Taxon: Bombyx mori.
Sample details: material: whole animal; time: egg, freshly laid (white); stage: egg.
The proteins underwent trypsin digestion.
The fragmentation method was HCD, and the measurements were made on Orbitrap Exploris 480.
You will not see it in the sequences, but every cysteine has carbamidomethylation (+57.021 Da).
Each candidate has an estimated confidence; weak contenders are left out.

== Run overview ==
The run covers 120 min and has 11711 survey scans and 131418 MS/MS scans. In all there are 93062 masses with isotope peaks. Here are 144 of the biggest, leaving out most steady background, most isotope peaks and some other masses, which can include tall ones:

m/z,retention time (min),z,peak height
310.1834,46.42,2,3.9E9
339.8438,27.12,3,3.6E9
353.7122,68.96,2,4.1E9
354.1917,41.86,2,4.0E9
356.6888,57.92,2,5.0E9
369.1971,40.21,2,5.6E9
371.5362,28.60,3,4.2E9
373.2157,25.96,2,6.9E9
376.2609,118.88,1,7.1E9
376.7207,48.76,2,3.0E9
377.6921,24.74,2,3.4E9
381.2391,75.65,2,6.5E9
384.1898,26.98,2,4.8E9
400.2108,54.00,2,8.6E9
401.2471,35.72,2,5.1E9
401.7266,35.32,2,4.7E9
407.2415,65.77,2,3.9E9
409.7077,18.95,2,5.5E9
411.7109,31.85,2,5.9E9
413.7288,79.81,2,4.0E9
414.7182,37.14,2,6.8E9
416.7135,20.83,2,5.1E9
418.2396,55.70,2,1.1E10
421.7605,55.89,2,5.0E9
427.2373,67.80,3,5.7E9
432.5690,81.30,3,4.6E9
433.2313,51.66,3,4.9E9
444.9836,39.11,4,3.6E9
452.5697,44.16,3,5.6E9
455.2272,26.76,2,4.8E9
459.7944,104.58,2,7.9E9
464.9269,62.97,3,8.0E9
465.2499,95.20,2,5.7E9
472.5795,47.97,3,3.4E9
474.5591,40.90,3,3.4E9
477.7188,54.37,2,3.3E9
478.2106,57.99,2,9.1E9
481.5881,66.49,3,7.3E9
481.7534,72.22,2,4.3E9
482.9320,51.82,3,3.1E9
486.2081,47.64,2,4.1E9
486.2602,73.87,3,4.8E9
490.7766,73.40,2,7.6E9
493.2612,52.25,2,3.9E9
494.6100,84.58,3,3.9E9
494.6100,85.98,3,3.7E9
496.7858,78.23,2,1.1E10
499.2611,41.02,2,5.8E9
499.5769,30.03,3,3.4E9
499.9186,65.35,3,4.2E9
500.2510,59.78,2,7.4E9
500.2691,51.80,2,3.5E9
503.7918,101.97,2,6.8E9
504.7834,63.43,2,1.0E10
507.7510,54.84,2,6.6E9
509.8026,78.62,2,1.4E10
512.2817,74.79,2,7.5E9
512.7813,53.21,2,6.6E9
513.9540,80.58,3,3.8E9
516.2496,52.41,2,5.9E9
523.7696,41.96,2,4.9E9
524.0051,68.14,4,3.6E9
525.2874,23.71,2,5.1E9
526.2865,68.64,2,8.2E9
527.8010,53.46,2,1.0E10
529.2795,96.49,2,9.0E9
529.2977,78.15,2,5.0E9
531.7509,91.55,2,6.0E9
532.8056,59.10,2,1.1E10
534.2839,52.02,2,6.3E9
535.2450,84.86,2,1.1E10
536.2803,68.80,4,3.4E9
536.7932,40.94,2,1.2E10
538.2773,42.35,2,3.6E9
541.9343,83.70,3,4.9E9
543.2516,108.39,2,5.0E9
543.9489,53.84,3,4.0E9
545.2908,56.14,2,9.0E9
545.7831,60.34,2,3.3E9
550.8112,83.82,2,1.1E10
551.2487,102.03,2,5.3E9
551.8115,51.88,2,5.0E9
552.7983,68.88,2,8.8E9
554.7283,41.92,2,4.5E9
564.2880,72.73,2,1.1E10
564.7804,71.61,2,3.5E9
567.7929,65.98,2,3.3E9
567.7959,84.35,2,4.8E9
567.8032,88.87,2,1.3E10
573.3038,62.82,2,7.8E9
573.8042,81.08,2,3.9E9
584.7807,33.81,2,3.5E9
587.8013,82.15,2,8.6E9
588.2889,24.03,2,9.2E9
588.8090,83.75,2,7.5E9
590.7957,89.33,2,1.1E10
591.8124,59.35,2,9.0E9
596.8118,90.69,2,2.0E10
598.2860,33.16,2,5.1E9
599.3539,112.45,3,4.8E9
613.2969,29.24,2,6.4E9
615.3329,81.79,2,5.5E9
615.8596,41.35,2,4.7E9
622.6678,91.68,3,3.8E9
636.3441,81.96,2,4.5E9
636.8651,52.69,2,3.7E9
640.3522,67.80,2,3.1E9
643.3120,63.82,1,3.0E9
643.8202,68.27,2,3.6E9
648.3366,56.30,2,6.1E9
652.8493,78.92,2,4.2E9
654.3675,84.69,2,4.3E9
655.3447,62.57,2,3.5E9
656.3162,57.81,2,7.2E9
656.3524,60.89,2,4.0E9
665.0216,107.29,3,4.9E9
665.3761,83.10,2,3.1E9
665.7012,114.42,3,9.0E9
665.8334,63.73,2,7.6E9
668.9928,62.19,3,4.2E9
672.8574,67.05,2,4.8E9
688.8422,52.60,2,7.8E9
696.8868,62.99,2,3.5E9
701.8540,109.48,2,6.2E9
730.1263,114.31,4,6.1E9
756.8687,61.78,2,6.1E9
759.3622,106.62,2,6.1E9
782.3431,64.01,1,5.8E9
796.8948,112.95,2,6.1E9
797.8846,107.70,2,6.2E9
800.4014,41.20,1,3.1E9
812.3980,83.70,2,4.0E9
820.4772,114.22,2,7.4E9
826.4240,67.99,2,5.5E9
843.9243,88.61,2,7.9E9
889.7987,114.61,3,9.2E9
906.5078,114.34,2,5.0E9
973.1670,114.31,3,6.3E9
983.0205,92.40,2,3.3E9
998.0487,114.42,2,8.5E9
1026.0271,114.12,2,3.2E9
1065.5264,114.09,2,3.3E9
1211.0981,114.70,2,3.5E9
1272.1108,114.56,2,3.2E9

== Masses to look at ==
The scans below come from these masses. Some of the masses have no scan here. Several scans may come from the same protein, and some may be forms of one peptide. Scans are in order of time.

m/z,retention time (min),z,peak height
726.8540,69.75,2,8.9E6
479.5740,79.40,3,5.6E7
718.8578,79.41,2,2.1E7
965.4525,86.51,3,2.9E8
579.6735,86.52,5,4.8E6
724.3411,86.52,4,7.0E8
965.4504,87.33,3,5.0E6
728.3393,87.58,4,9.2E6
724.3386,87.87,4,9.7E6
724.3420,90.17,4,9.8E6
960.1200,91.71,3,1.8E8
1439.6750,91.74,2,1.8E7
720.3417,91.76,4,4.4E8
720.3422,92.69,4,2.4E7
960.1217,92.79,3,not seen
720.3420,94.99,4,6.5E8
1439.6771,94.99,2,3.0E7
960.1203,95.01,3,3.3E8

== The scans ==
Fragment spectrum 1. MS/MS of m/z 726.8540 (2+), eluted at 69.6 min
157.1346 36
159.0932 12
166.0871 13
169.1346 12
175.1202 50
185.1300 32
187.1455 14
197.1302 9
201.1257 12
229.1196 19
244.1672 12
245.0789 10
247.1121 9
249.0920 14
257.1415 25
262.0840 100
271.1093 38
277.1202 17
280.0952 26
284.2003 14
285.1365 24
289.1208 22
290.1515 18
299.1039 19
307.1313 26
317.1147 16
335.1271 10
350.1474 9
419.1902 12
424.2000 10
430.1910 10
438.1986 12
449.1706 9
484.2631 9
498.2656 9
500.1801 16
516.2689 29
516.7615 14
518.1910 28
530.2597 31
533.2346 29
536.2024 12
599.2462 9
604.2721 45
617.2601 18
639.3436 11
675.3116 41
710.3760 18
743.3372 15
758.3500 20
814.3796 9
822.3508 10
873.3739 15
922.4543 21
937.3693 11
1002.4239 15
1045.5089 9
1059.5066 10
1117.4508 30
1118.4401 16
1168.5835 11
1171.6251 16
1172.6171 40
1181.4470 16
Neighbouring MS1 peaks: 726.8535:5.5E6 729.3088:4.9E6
Best candidate: AIVM[+15.9949]AHAPDHVEF (confident)
Fragment ions:
* 157.13 = a2
* 185.13 = b2
* 530.26 = b10^2
* 922.45 = b9
* 710.38 = b7
* 277.12 = y2-H2O
* 743.34 = y6
* 284.20 = b3
* 166.09 = y1
* 639.34 = b6
* 1059.51 = b10
* 484.26 = b5-H2O
* 814.38 = y7

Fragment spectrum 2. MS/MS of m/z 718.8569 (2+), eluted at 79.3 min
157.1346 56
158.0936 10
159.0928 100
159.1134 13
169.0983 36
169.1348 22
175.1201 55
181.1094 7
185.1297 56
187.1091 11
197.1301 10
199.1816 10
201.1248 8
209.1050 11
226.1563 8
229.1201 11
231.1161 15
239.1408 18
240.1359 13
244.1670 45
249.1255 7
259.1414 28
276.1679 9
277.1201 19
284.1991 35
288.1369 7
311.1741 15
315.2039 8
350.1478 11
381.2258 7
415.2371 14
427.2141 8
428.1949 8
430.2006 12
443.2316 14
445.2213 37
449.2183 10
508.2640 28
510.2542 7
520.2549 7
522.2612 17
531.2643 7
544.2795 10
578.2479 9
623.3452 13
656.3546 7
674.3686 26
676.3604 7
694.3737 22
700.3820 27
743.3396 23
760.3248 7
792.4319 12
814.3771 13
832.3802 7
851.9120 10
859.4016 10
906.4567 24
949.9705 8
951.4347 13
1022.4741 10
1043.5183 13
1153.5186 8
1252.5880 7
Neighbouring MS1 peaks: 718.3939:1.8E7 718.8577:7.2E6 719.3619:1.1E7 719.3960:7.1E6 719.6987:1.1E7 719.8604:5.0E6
Relative to scan 1, the neutral mass is about 15.99 Da lighter. Shared peaks include scan 1's b2, b3, y6 and y7. Shifted by that mass, divided by the ion's charge: scan 1's b6 to 623.35, b7 to 694.37, b9 to 906.46, b10 to 1043.52, b10^2 to 522.26.
Best candidate: AIVMAHAPDHVEF (confident)
Fragment ions:
* 185.13 = b2
* 157.13 = a2
* 284.20 = b3
* 906.46 = b9
* 743.34 = y6
* 694.37 = b7
* 277.12 = y2-H2O
* 522.26 = b10^2
* 415.24 = b4
* 623.35 = b6
* 814.38 = y7
* 951.43 = y8
* 1043.52 = b10
* 350.15 = int(PDH)
* 449.22 = int(PDHV)
* 1022.47 = y9
* 1153.52 = y10
* 531.26 = y4
* 1252.59 = y11
* 676.36 = b7-H2O

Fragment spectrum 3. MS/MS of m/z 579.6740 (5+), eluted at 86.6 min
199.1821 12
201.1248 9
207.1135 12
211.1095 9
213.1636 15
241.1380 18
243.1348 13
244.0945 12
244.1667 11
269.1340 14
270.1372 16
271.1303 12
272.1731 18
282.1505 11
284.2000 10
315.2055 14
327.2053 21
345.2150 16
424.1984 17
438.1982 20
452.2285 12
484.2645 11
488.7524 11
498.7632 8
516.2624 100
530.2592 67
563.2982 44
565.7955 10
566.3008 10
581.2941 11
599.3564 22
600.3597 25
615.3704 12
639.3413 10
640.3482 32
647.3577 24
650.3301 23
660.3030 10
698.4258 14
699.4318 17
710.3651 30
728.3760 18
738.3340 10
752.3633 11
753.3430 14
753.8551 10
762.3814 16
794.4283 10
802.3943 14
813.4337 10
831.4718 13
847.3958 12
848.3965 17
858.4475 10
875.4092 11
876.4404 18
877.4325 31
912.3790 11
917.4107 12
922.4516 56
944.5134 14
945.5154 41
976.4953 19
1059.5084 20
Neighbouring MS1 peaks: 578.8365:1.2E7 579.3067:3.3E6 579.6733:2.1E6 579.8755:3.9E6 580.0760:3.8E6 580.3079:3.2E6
Relative to scan 1, this peptide measures about 1441.64 Da heavier. Recurring here: that scan's b3, b6, b7, b9, b10 and b10^2.
Best candidate: AIVM[+15.9949]AHAPDHVEFSVSFQDM[+15.9949]SPQYR (probable)
Fragment ions:
* 530.26 = b10^2
* 922.45 = b9
* 563.30 = y4
* 710.37 = b7
* 650.33 = y5
* 1059.51 = b10
* 848.40 = y7-CH4SO
* 752.36 = b14-H2O^2
* 282.15 = y4^2
* 484.26 = b5-H2O
* 284.20 = b3
* 858.45 = b9-CH4SO
* 639.34 = b6

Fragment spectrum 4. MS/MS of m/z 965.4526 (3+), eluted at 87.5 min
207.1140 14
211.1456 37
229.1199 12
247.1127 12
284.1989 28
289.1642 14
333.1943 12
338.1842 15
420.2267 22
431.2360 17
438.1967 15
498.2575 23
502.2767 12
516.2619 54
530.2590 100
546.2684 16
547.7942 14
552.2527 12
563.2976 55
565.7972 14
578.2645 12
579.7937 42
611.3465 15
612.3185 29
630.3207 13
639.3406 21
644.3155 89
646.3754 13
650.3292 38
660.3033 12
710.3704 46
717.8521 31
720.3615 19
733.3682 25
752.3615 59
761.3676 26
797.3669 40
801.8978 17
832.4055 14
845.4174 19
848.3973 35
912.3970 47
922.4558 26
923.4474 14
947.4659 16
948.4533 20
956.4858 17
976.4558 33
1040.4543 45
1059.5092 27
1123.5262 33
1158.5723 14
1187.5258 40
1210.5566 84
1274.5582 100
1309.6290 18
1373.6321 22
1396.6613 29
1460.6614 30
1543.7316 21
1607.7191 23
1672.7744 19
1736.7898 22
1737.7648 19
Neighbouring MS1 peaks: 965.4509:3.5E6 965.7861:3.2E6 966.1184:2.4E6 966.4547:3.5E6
Same neutral mass as scan 3, at another charge. Shared peaks include that scan's b3, b6, b7, b9, b10, b10^2, y4 and y5.
Best candidate: AIVM[+15.9949]AHAPDHVEFSVSFQDM[+15.9949]SPQYR (confident)
Fragment ions:
* 530.26 = b10^2
* 1274.56 = y10
* 644.32 = b12^2
* 1210.56 = y10-CH4SO
* 752.36 = b14-H2O^2
* 563.30 = y4
* 912.40 = y7
* 710.37 = b7
* 1040.45 = y8
* 579.79 = b11^2
* 797.37 = y6
* 1187.53 = y9
* 650.33 = y5
* 848.40 = y7-CH4SO
* 976.46 = y8-CH4SO
* 1123.53 = y9-CH4SO
* 717.85 = b13^2
* 1460.66 = y12
* 1396.66 = y12-CH4SO
* 284.20 = b3
* 1059.51 = b10
* 922.46 = b9
* 761.37 = b14^2
* 733.37 = y6-CH4SO
* 1607.72 = y13
* 1736.79 = y14
* 1373.63 = y11
* 639.34 = b6
* 1543.73 = y13-CH4SO
* 1672.77 = y14-CH4SO
* 845.42 = b16-H2O^2
* 1309.63 = y11-CH4SO
* 431.24 = b4
* 801.90 = b15-H2O^2
* 546.27 = y4-NH3
* 338.18 = y2
* 1158.57 = b11
* 646.38 = b7-CH4SO
* 247.11 = int(VM[+15.9949])
* 502.28 = b5
* 229.12 = int(VE)
* 578.26 = int(PDHVE)

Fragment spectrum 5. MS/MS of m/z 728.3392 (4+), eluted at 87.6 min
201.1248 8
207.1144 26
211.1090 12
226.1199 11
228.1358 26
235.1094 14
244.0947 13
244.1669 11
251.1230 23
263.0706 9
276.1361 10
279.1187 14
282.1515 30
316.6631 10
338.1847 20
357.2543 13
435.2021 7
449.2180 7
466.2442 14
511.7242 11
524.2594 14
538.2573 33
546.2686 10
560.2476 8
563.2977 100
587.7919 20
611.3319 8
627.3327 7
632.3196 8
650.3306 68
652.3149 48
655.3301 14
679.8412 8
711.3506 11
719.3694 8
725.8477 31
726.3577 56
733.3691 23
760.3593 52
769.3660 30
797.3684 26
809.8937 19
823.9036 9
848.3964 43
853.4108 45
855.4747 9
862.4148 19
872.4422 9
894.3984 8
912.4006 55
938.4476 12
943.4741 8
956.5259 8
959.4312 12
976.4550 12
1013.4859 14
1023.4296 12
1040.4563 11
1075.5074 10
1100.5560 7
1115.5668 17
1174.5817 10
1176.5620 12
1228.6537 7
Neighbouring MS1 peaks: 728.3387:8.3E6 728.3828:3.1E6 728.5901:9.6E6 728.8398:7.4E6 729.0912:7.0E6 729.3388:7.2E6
Against scan 4, this peptide measures about 15.99 Da heavier. The peaks in common include scan 4's y2, y4, y5, y6, y7 and y8. Moved by the same mass, divided by the ion's charge: that scan's b6 to 655.33, b9 to 938.45, b10 to 1075.51, b10^2 to 538.26, b11 to 1174.58.
Best candidate: AIVM[+31.9898]AHAPDHVEFSVSFQDM[+15.9949]SPQYR (probable)
Fragment ions:
* 563.30 = y4
* 650.33 = y5
* 912.40 = y7
* 760.36 = b14-H2O^2
* 652.31 = b12^2
* 853.41 = b16-H2O^2
* 848.40 = y7-CH4SO
* 538.26 = b10^2
* 725.85 = b13^2
* 769.37 = b14^2
* 282.15 = y4^2
* 797.37 = y6
* 207.11 = int(FS-CO)
* 733.37 = y6-CH4SO
* 338.18 = y2
* 587.79 = b11^2
* 809.89 = b15-H2O^2
* 862.41 = b16^2
* 466.24 = y3
* 235.11 = int(FS)
* 655.33 = b6
* 244.09 = int(QD)
* 938.45 = b9
* 976.46 = y8-CH4SO
* 1023.43 = y8-NH3
* 226.12 = int(PQ)
* 511.72 = y8-H2O^2
* 1040.46 = y8
* 1075.51 = b10
* 316.66 = y5-H2O^2
* 276.14 = int(FQ)
* 1174.58 = b11
* 546.27 = b15^3
* 263.07 = int(DM[+15.9949])
* 632.32 = y5-H2O
* 449.22 = y3-NH3
* 627.33 = a6

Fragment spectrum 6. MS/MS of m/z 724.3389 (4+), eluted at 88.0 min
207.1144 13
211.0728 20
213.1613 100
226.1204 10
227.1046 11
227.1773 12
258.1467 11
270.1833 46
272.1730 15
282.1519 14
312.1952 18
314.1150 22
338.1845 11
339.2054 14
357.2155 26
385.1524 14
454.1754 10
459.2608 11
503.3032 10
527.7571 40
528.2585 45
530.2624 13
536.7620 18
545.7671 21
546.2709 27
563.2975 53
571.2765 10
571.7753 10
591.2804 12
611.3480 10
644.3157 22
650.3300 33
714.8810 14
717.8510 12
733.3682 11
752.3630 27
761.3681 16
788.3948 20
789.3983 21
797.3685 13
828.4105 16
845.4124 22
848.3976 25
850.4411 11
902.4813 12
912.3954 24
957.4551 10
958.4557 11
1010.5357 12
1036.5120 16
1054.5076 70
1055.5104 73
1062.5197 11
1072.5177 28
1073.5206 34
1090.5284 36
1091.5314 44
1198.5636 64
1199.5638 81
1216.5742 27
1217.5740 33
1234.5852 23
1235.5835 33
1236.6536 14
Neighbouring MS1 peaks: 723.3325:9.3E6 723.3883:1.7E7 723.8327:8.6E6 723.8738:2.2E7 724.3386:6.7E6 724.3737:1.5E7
The same neutral mass as scan 3, in a different charge state. Recurring here: scan 3's b10^2, y4, y4^2 and y5.
Best candidate: AIVM[+15.9949]AHAPDHVEFSVSFQDM[+15.9949]SPQYR (probable)
Fragment ions:
* 563.30 = y4
* 650.33 = y5
* 752.36 = b14-H2O^2
* 546.27 = y4-NH3
* 848.40 = y7-CH4SO
* 912.40 = y7
* 845.41 = b16-H2O^2
* 644.32 = b12^2
* 761.37 = b14^2
* 282.15 = y4^2
* 797.37 = y6
* 530.26 = b10^2
* 717.85 = b13^2
* 733.37 = y6-CH4SO
* 338.18 = y2

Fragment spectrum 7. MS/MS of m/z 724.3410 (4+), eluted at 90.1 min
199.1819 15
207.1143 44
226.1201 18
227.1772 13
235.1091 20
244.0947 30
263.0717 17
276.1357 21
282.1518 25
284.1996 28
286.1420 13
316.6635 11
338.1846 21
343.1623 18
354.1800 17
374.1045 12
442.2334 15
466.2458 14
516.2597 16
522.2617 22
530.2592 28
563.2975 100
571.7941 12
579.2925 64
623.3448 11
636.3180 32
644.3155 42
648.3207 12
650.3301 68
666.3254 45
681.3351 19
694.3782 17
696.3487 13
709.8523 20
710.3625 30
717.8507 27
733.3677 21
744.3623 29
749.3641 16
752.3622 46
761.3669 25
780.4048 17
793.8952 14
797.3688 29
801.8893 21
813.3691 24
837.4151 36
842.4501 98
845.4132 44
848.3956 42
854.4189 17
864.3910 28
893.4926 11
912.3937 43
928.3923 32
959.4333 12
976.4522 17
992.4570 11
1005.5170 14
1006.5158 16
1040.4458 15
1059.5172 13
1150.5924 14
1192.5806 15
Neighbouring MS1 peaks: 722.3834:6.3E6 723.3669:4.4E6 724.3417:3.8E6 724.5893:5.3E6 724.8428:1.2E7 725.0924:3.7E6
Same neutral mass as scan 4, in a different charge state, but 3 min later. Shared peaks include that scan's b13^2, b14^2, y2, y4, y5, y6, y7 and y8.
Best candidate: AIVM[+15.9949]AHAPDHVEFSVSFQDM[+15.9949]SPQYR (probable)
Fragment ions:
* 563.30 = y4
* 650.33 = y5
* 752.36 = b14-H2O^2
* 845.41 = b16-H2O^2
* 912.39 = y7
* 644.32 = b12^2
* 848.40 = y7-CH4SO
* 797.37 = y6
* 530.26 = b10^2
* 284.20 = b3
* 717.85 = b13^2
* 761.37 = b14^2
* 282.15 = y4^2
* 801.89 = b15-H2O^2
* 733.37 = y6-CH4SO
* 338.18 = y2
* 854.42 = b16^2
* 976.45 = y8-CH4SO
* 1040.45 = y8
* 466.25 = y3
* 1059.52 = b10
* 316.66 = y5-H2O^2

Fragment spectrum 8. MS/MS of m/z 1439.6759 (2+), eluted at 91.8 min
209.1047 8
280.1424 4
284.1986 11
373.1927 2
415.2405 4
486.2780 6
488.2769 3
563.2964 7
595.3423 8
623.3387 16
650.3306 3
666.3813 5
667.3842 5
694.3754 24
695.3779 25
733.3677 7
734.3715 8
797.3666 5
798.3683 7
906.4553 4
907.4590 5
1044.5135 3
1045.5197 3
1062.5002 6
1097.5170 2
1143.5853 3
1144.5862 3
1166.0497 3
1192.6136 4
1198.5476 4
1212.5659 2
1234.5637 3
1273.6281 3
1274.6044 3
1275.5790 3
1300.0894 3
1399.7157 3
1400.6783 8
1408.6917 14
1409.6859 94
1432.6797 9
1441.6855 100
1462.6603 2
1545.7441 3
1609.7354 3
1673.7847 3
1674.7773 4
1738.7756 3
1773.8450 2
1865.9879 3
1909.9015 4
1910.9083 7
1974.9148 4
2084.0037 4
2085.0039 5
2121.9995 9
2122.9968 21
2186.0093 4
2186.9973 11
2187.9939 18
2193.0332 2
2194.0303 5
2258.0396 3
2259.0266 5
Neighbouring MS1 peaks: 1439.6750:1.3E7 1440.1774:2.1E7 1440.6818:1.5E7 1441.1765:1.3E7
Compared with scan 6, this peptide measures about 15.99 Da lighter. Recurring here: that scan's y4, y5 and y6.
Best candidate: AIVMAHAPDHVEFSVSFQDM[+15.9949]SPQYR (probable)
Fragment ions:
* 694.38 = b7
* 623.34 = b6
* 284.20 = b3
* 595.34 = a6
* 1400.68 = b13-H2O
* 733.37 = y6-CH4SO
* 563.30 = y4
* 486.28 = b5
* 797.37 = y6
* 666.38 = a7
* 906.46 = b9
* 415.24 = b4
* 1198.55 = b22-NH3^2
* 650.33 = y5

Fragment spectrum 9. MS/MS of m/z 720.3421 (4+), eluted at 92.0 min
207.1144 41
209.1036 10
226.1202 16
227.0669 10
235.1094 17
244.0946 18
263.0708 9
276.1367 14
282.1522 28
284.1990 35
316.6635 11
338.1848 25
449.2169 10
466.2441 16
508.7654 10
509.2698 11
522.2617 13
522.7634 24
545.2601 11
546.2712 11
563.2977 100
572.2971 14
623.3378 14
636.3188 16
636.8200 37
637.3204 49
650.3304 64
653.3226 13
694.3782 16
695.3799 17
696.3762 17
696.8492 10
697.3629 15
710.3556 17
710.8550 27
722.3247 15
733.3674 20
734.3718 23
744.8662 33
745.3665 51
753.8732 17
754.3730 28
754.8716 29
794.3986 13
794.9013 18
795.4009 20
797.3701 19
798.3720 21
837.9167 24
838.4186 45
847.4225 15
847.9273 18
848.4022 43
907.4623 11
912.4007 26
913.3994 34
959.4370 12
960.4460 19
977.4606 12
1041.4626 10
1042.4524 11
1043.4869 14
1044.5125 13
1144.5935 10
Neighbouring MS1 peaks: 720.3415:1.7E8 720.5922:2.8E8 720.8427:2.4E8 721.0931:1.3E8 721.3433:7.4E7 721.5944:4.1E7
The same neutral mass as scan 8, in a different charge state and at about the same time. The peaks in common include scan 8's b3, b6, b7, y4, y5 and y6.
Best candidate: AIVMAHAPDHVEFSVSFQDM[+15.9949]SPQYR (confident)
Fragment ions:
* 563.30 = y4
* 650.33 = y5
* 284.20 = b3
* 282.15 = y4^2
* 912.40 = y7
* 338.18 = y2
* 798.37 = y20^3
* 733.37 = y6-CH4SO
* 797.37 = y6
* 694.38 = b7
* 466.24 = y3
* 636.32 = b12^2
* 722.32 = y12-NH3^2
* 623.34 = b6
* 522.26 = b10^2
* 546.27 = y4-NH3
* 316.66 = y5-H2O^2
* 449.22 = y3-NH3

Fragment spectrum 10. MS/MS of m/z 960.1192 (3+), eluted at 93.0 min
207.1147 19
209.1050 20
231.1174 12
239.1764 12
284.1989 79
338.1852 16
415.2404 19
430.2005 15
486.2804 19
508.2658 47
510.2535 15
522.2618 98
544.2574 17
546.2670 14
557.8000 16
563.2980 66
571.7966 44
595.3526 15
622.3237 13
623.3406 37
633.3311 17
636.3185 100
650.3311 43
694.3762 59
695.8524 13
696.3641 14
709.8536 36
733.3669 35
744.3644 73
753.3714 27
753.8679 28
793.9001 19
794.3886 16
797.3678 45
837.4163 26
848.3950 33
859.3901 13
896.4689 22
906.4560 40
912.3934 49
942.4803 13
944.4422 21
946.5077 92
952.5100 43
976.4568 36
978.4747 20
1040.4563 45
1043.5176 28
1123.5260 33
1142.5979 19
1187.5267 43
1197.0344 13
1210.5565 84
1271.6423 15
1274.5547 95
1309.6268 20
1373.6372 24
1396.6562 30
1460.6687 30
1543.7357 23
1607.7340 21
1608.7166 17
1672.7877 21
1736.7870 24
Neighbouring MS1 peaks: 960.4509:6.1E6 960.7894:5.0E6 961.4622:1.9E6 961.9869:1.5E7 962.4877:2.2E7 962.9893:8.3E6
Same neutral mass as scan 8, in a different charge state. The peaks in common include scan 8's b4, b5, b6, b7, b9, y4, y5 and y6.
Best candidate: AIVMAHAPDHVEFSVSFQDM[+15.9949]SPQYR (confident)
Fragment ions:
* 636.32 = b12^2
* 522.26 = b10^2
* 1274.55 = y10
* 1210.56 = y10-CH4SO
* 284.20 = b3
* 744.36 = b14-H2O^2
* 563.30 = y4
* 694.38 = b7
* 912.39 = y7
* 797.37 = y6
* 1040.46 = y8
* 571.80 = b11^2
* 650.33 = y5
* 1187.53 = y9
* 906.46 = b9
* 623.34 = b6
* 709.85 = b13^2
* 976.46 = y8-CH4SO
* 733.37 = y6-CH4SO
* 1123.53 = y9-CH4SO
* 848.40 = y7-CH4SO
* 1460.67 = y12
* 1396.66 = y12-CH4SO
* 1043.52 = b10
* 753.87 = b14^2 M+1
* 753.37 = b14^2
* 837.42 = b16-H2O^2
* 1736.79 = y14
* 1373.64 = y11
* 1543.74 = y13-CH4SO
* 1607.73 = y13
* 209.11 = int(AH)
* 1309.63 = y11-CH4SO
* 486.28 = b5
* 793.90 = b15-H2O^2
* 1142.60 = b11
* 415.24 = b4
* 338.19 = y2
* 1271.64 = b12
* 546.27 = y4-NH3
* 1197.03 = y20^2
* 231.12 = int(VM)

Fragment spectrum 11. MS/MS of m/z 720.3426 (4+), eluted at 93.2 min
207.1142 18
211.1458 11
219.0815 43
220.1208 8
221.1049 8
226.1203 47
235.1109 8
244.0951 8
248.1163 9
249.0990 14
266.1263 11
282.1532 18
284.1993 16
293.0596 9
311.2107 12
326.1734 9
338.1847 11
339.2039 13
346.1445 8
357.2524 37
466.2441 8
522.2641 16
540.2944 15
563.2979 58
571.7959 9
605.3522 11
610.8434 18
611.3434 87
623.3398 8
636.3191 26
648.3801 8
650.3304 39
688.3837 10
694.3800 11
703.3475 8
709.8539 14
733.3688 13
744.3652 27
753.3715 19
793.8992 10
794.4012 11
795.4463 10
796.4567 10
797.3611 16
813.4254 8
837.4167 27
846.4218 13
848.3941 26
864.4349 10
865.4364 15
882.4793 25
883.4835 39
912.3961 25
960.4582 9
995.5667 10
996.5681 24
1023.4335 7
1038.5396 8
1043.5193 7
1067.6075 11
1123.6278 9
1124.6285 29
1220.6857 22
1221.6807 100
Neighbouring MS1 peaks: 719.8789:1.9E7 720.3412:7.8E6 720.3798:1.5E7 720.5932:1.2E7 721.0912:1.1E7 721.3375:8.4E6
The same precursor as scan 9. Shared peaks include scan 9's b12^2, y2, y3, y4, y4^2, y5, y6 and y7.
Best candidate: AIVMAHAPDHVEFSVSFQDM[+15.9949]SPQYR (confident)
Fragment ions:
* 563.30 = y4
* 650.33 = y5
* 744.37 = b14-H2O^2
* 837.42 = b16-H2O^2
* 636.32 = b12^2
* 848.39 = y7-CH4SO
* 912.40 = y7
* 753.37 = b14^2
* 282.15 = y4^2
* 522.26 = b10^2
* 797.36 = y6
* 284.20 = b3
* 709.85 = b13^2
* 846.42 = b16^2
* 733.37 = y6-CH4SO
* 694.38 = b7
* 794.40 = b15-H2O^2 M+1
* 338.18 = y2
* 793.90 = b15-H2O^2
* 571.80 = b11^2
* 466.24 = y3
* 623.34 = b6
* 1023.43 = y8-NH3
* 1043.52 = b10

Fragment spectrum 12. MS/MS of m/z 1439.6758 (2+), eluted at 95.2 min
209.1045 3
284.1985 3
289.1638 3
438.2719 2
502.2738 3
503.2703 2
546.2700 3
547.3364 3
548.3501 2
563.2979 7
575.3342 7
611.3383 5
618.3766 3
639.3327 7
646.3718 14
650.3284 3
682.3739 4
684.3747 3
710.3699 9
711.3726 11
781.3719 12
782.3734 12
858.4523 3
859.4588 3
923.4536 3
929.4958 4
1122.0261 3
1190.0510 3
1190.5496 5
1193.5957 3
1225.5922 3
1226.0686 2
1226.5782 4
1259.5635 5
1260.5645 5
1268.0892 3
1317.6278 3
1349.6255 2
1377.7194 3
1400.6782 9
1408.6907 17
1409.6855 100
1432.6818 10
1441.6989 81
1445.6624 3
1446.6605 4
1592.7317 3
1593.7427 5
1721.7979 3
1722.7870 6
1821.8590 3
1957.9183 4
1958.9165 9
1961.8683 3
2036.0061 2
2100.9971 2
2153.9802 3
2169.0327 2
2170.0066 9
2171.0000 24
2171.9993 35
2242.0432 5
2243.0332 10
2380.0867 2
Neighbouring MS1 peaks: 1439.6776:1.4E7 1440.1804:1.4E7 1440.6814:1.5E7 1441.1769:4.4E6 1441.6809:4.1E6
The same precursor as scan 8, but 3 min later. A modification may sit on another residue here, which would move the fragments between the two sites. Shared peaks include that scan's b3, y4 and y5.
Best candidate: AIVM[+15.9949]AHAPDHVEFSVSFQDMSPQYR (probable)
Fragment ions:
* 646.37 = b7-CH4SO
* 781.37 = y6
* 710.37 = b7
* 575.33 = b6-CH4SO
* 639.33 = b6
* 563.30 = y4
* 611.34 = a6
* 682.37 = a7
* 284.20 = b3
* 650.33 = y5
* 546.27 = y4-NH3
* 858.45 = b9-CH4SO
* 502.27 = b5
* 438.27 = b5-CH4SO

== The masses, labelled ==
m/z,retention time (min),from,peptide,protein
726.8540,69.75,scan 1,AIVM[+15.9949]AHAPDHVEF,VG
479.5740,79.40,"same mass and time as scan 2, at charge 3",AIVMAHAPDHVEF,VG
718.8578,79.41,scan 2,AIVMAHAPDHVEF,VG
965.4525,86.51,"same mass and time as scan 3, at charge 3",AIVM[+15.9949]AHAPDHVEFSVSFQDM[+15.9949]SPQYR,VG
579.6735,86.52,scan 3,AIVM[+15.9949]AHAPDHVEFSVSFQDM[+15.9949]SPQYR,VG
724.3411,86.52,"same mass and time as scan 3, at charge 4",AIVM[+15.9949]AHAPDHVEFSVSFQDM[+15.9949]SPQYR,VG
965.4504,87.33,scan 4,AIVM[+15.9949]AHAPDHVEFSVSFQDM[+15.9949]SPQYR,VG
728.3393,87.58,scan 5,AIVM[+31.9898]AHAPDHVEFSVSFQDM[+15.9949]SPQYR,VG
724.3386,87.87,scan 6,AIVM[+15.9949]AHAPDHVEFSVSFQDM[+15.9949]SPQYR,VG
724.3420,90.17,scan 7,AIVM[+15.9949]AHAPDHVEFSVSFQDM[+15.9949]SPQYR,VG
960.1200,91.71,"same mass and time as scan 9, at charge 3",AIVMAHAPDHVEFSVSFQDM[+15.9949]SPQYR,VG
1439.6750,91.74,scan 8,AIVMAHAPDHVEFSVSFQDM[+15.9949]SPQYR,VG
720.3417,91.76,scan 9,AIVMAHAPDHVEFSVSFQDM[+15.9949]SPQYR,VG
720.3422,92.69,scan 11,AIVMAHAPDHVEFSVSFQDM[+15.9949]SPQYR,VG
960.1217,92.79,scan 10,AIVMAHAPDHVEFSVSFQDM[+15.9949]SPQYR,VG
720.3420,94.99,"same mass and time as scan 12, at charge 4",AIVM[+15.9949]AHAPDHVEFSVSFQDMSPQYR,VG
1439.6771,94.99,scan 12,AIVM[+15.9949]AHAPDHVEFSVSFQDMSPQYR,VG
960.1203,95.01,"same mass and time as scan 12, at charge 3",AIVM[+15.9949]AHAPDHVEFSVSFQDMSPQYR,VG

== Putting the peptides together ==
- Scans 1, 2, 3, 4, 5, 6, 7, 8, 9, 10, 11 and 12: 2 peptides of Vitellogenin (VG, Q27309). These scans cover residues 1332-1356 of its 1782 residues.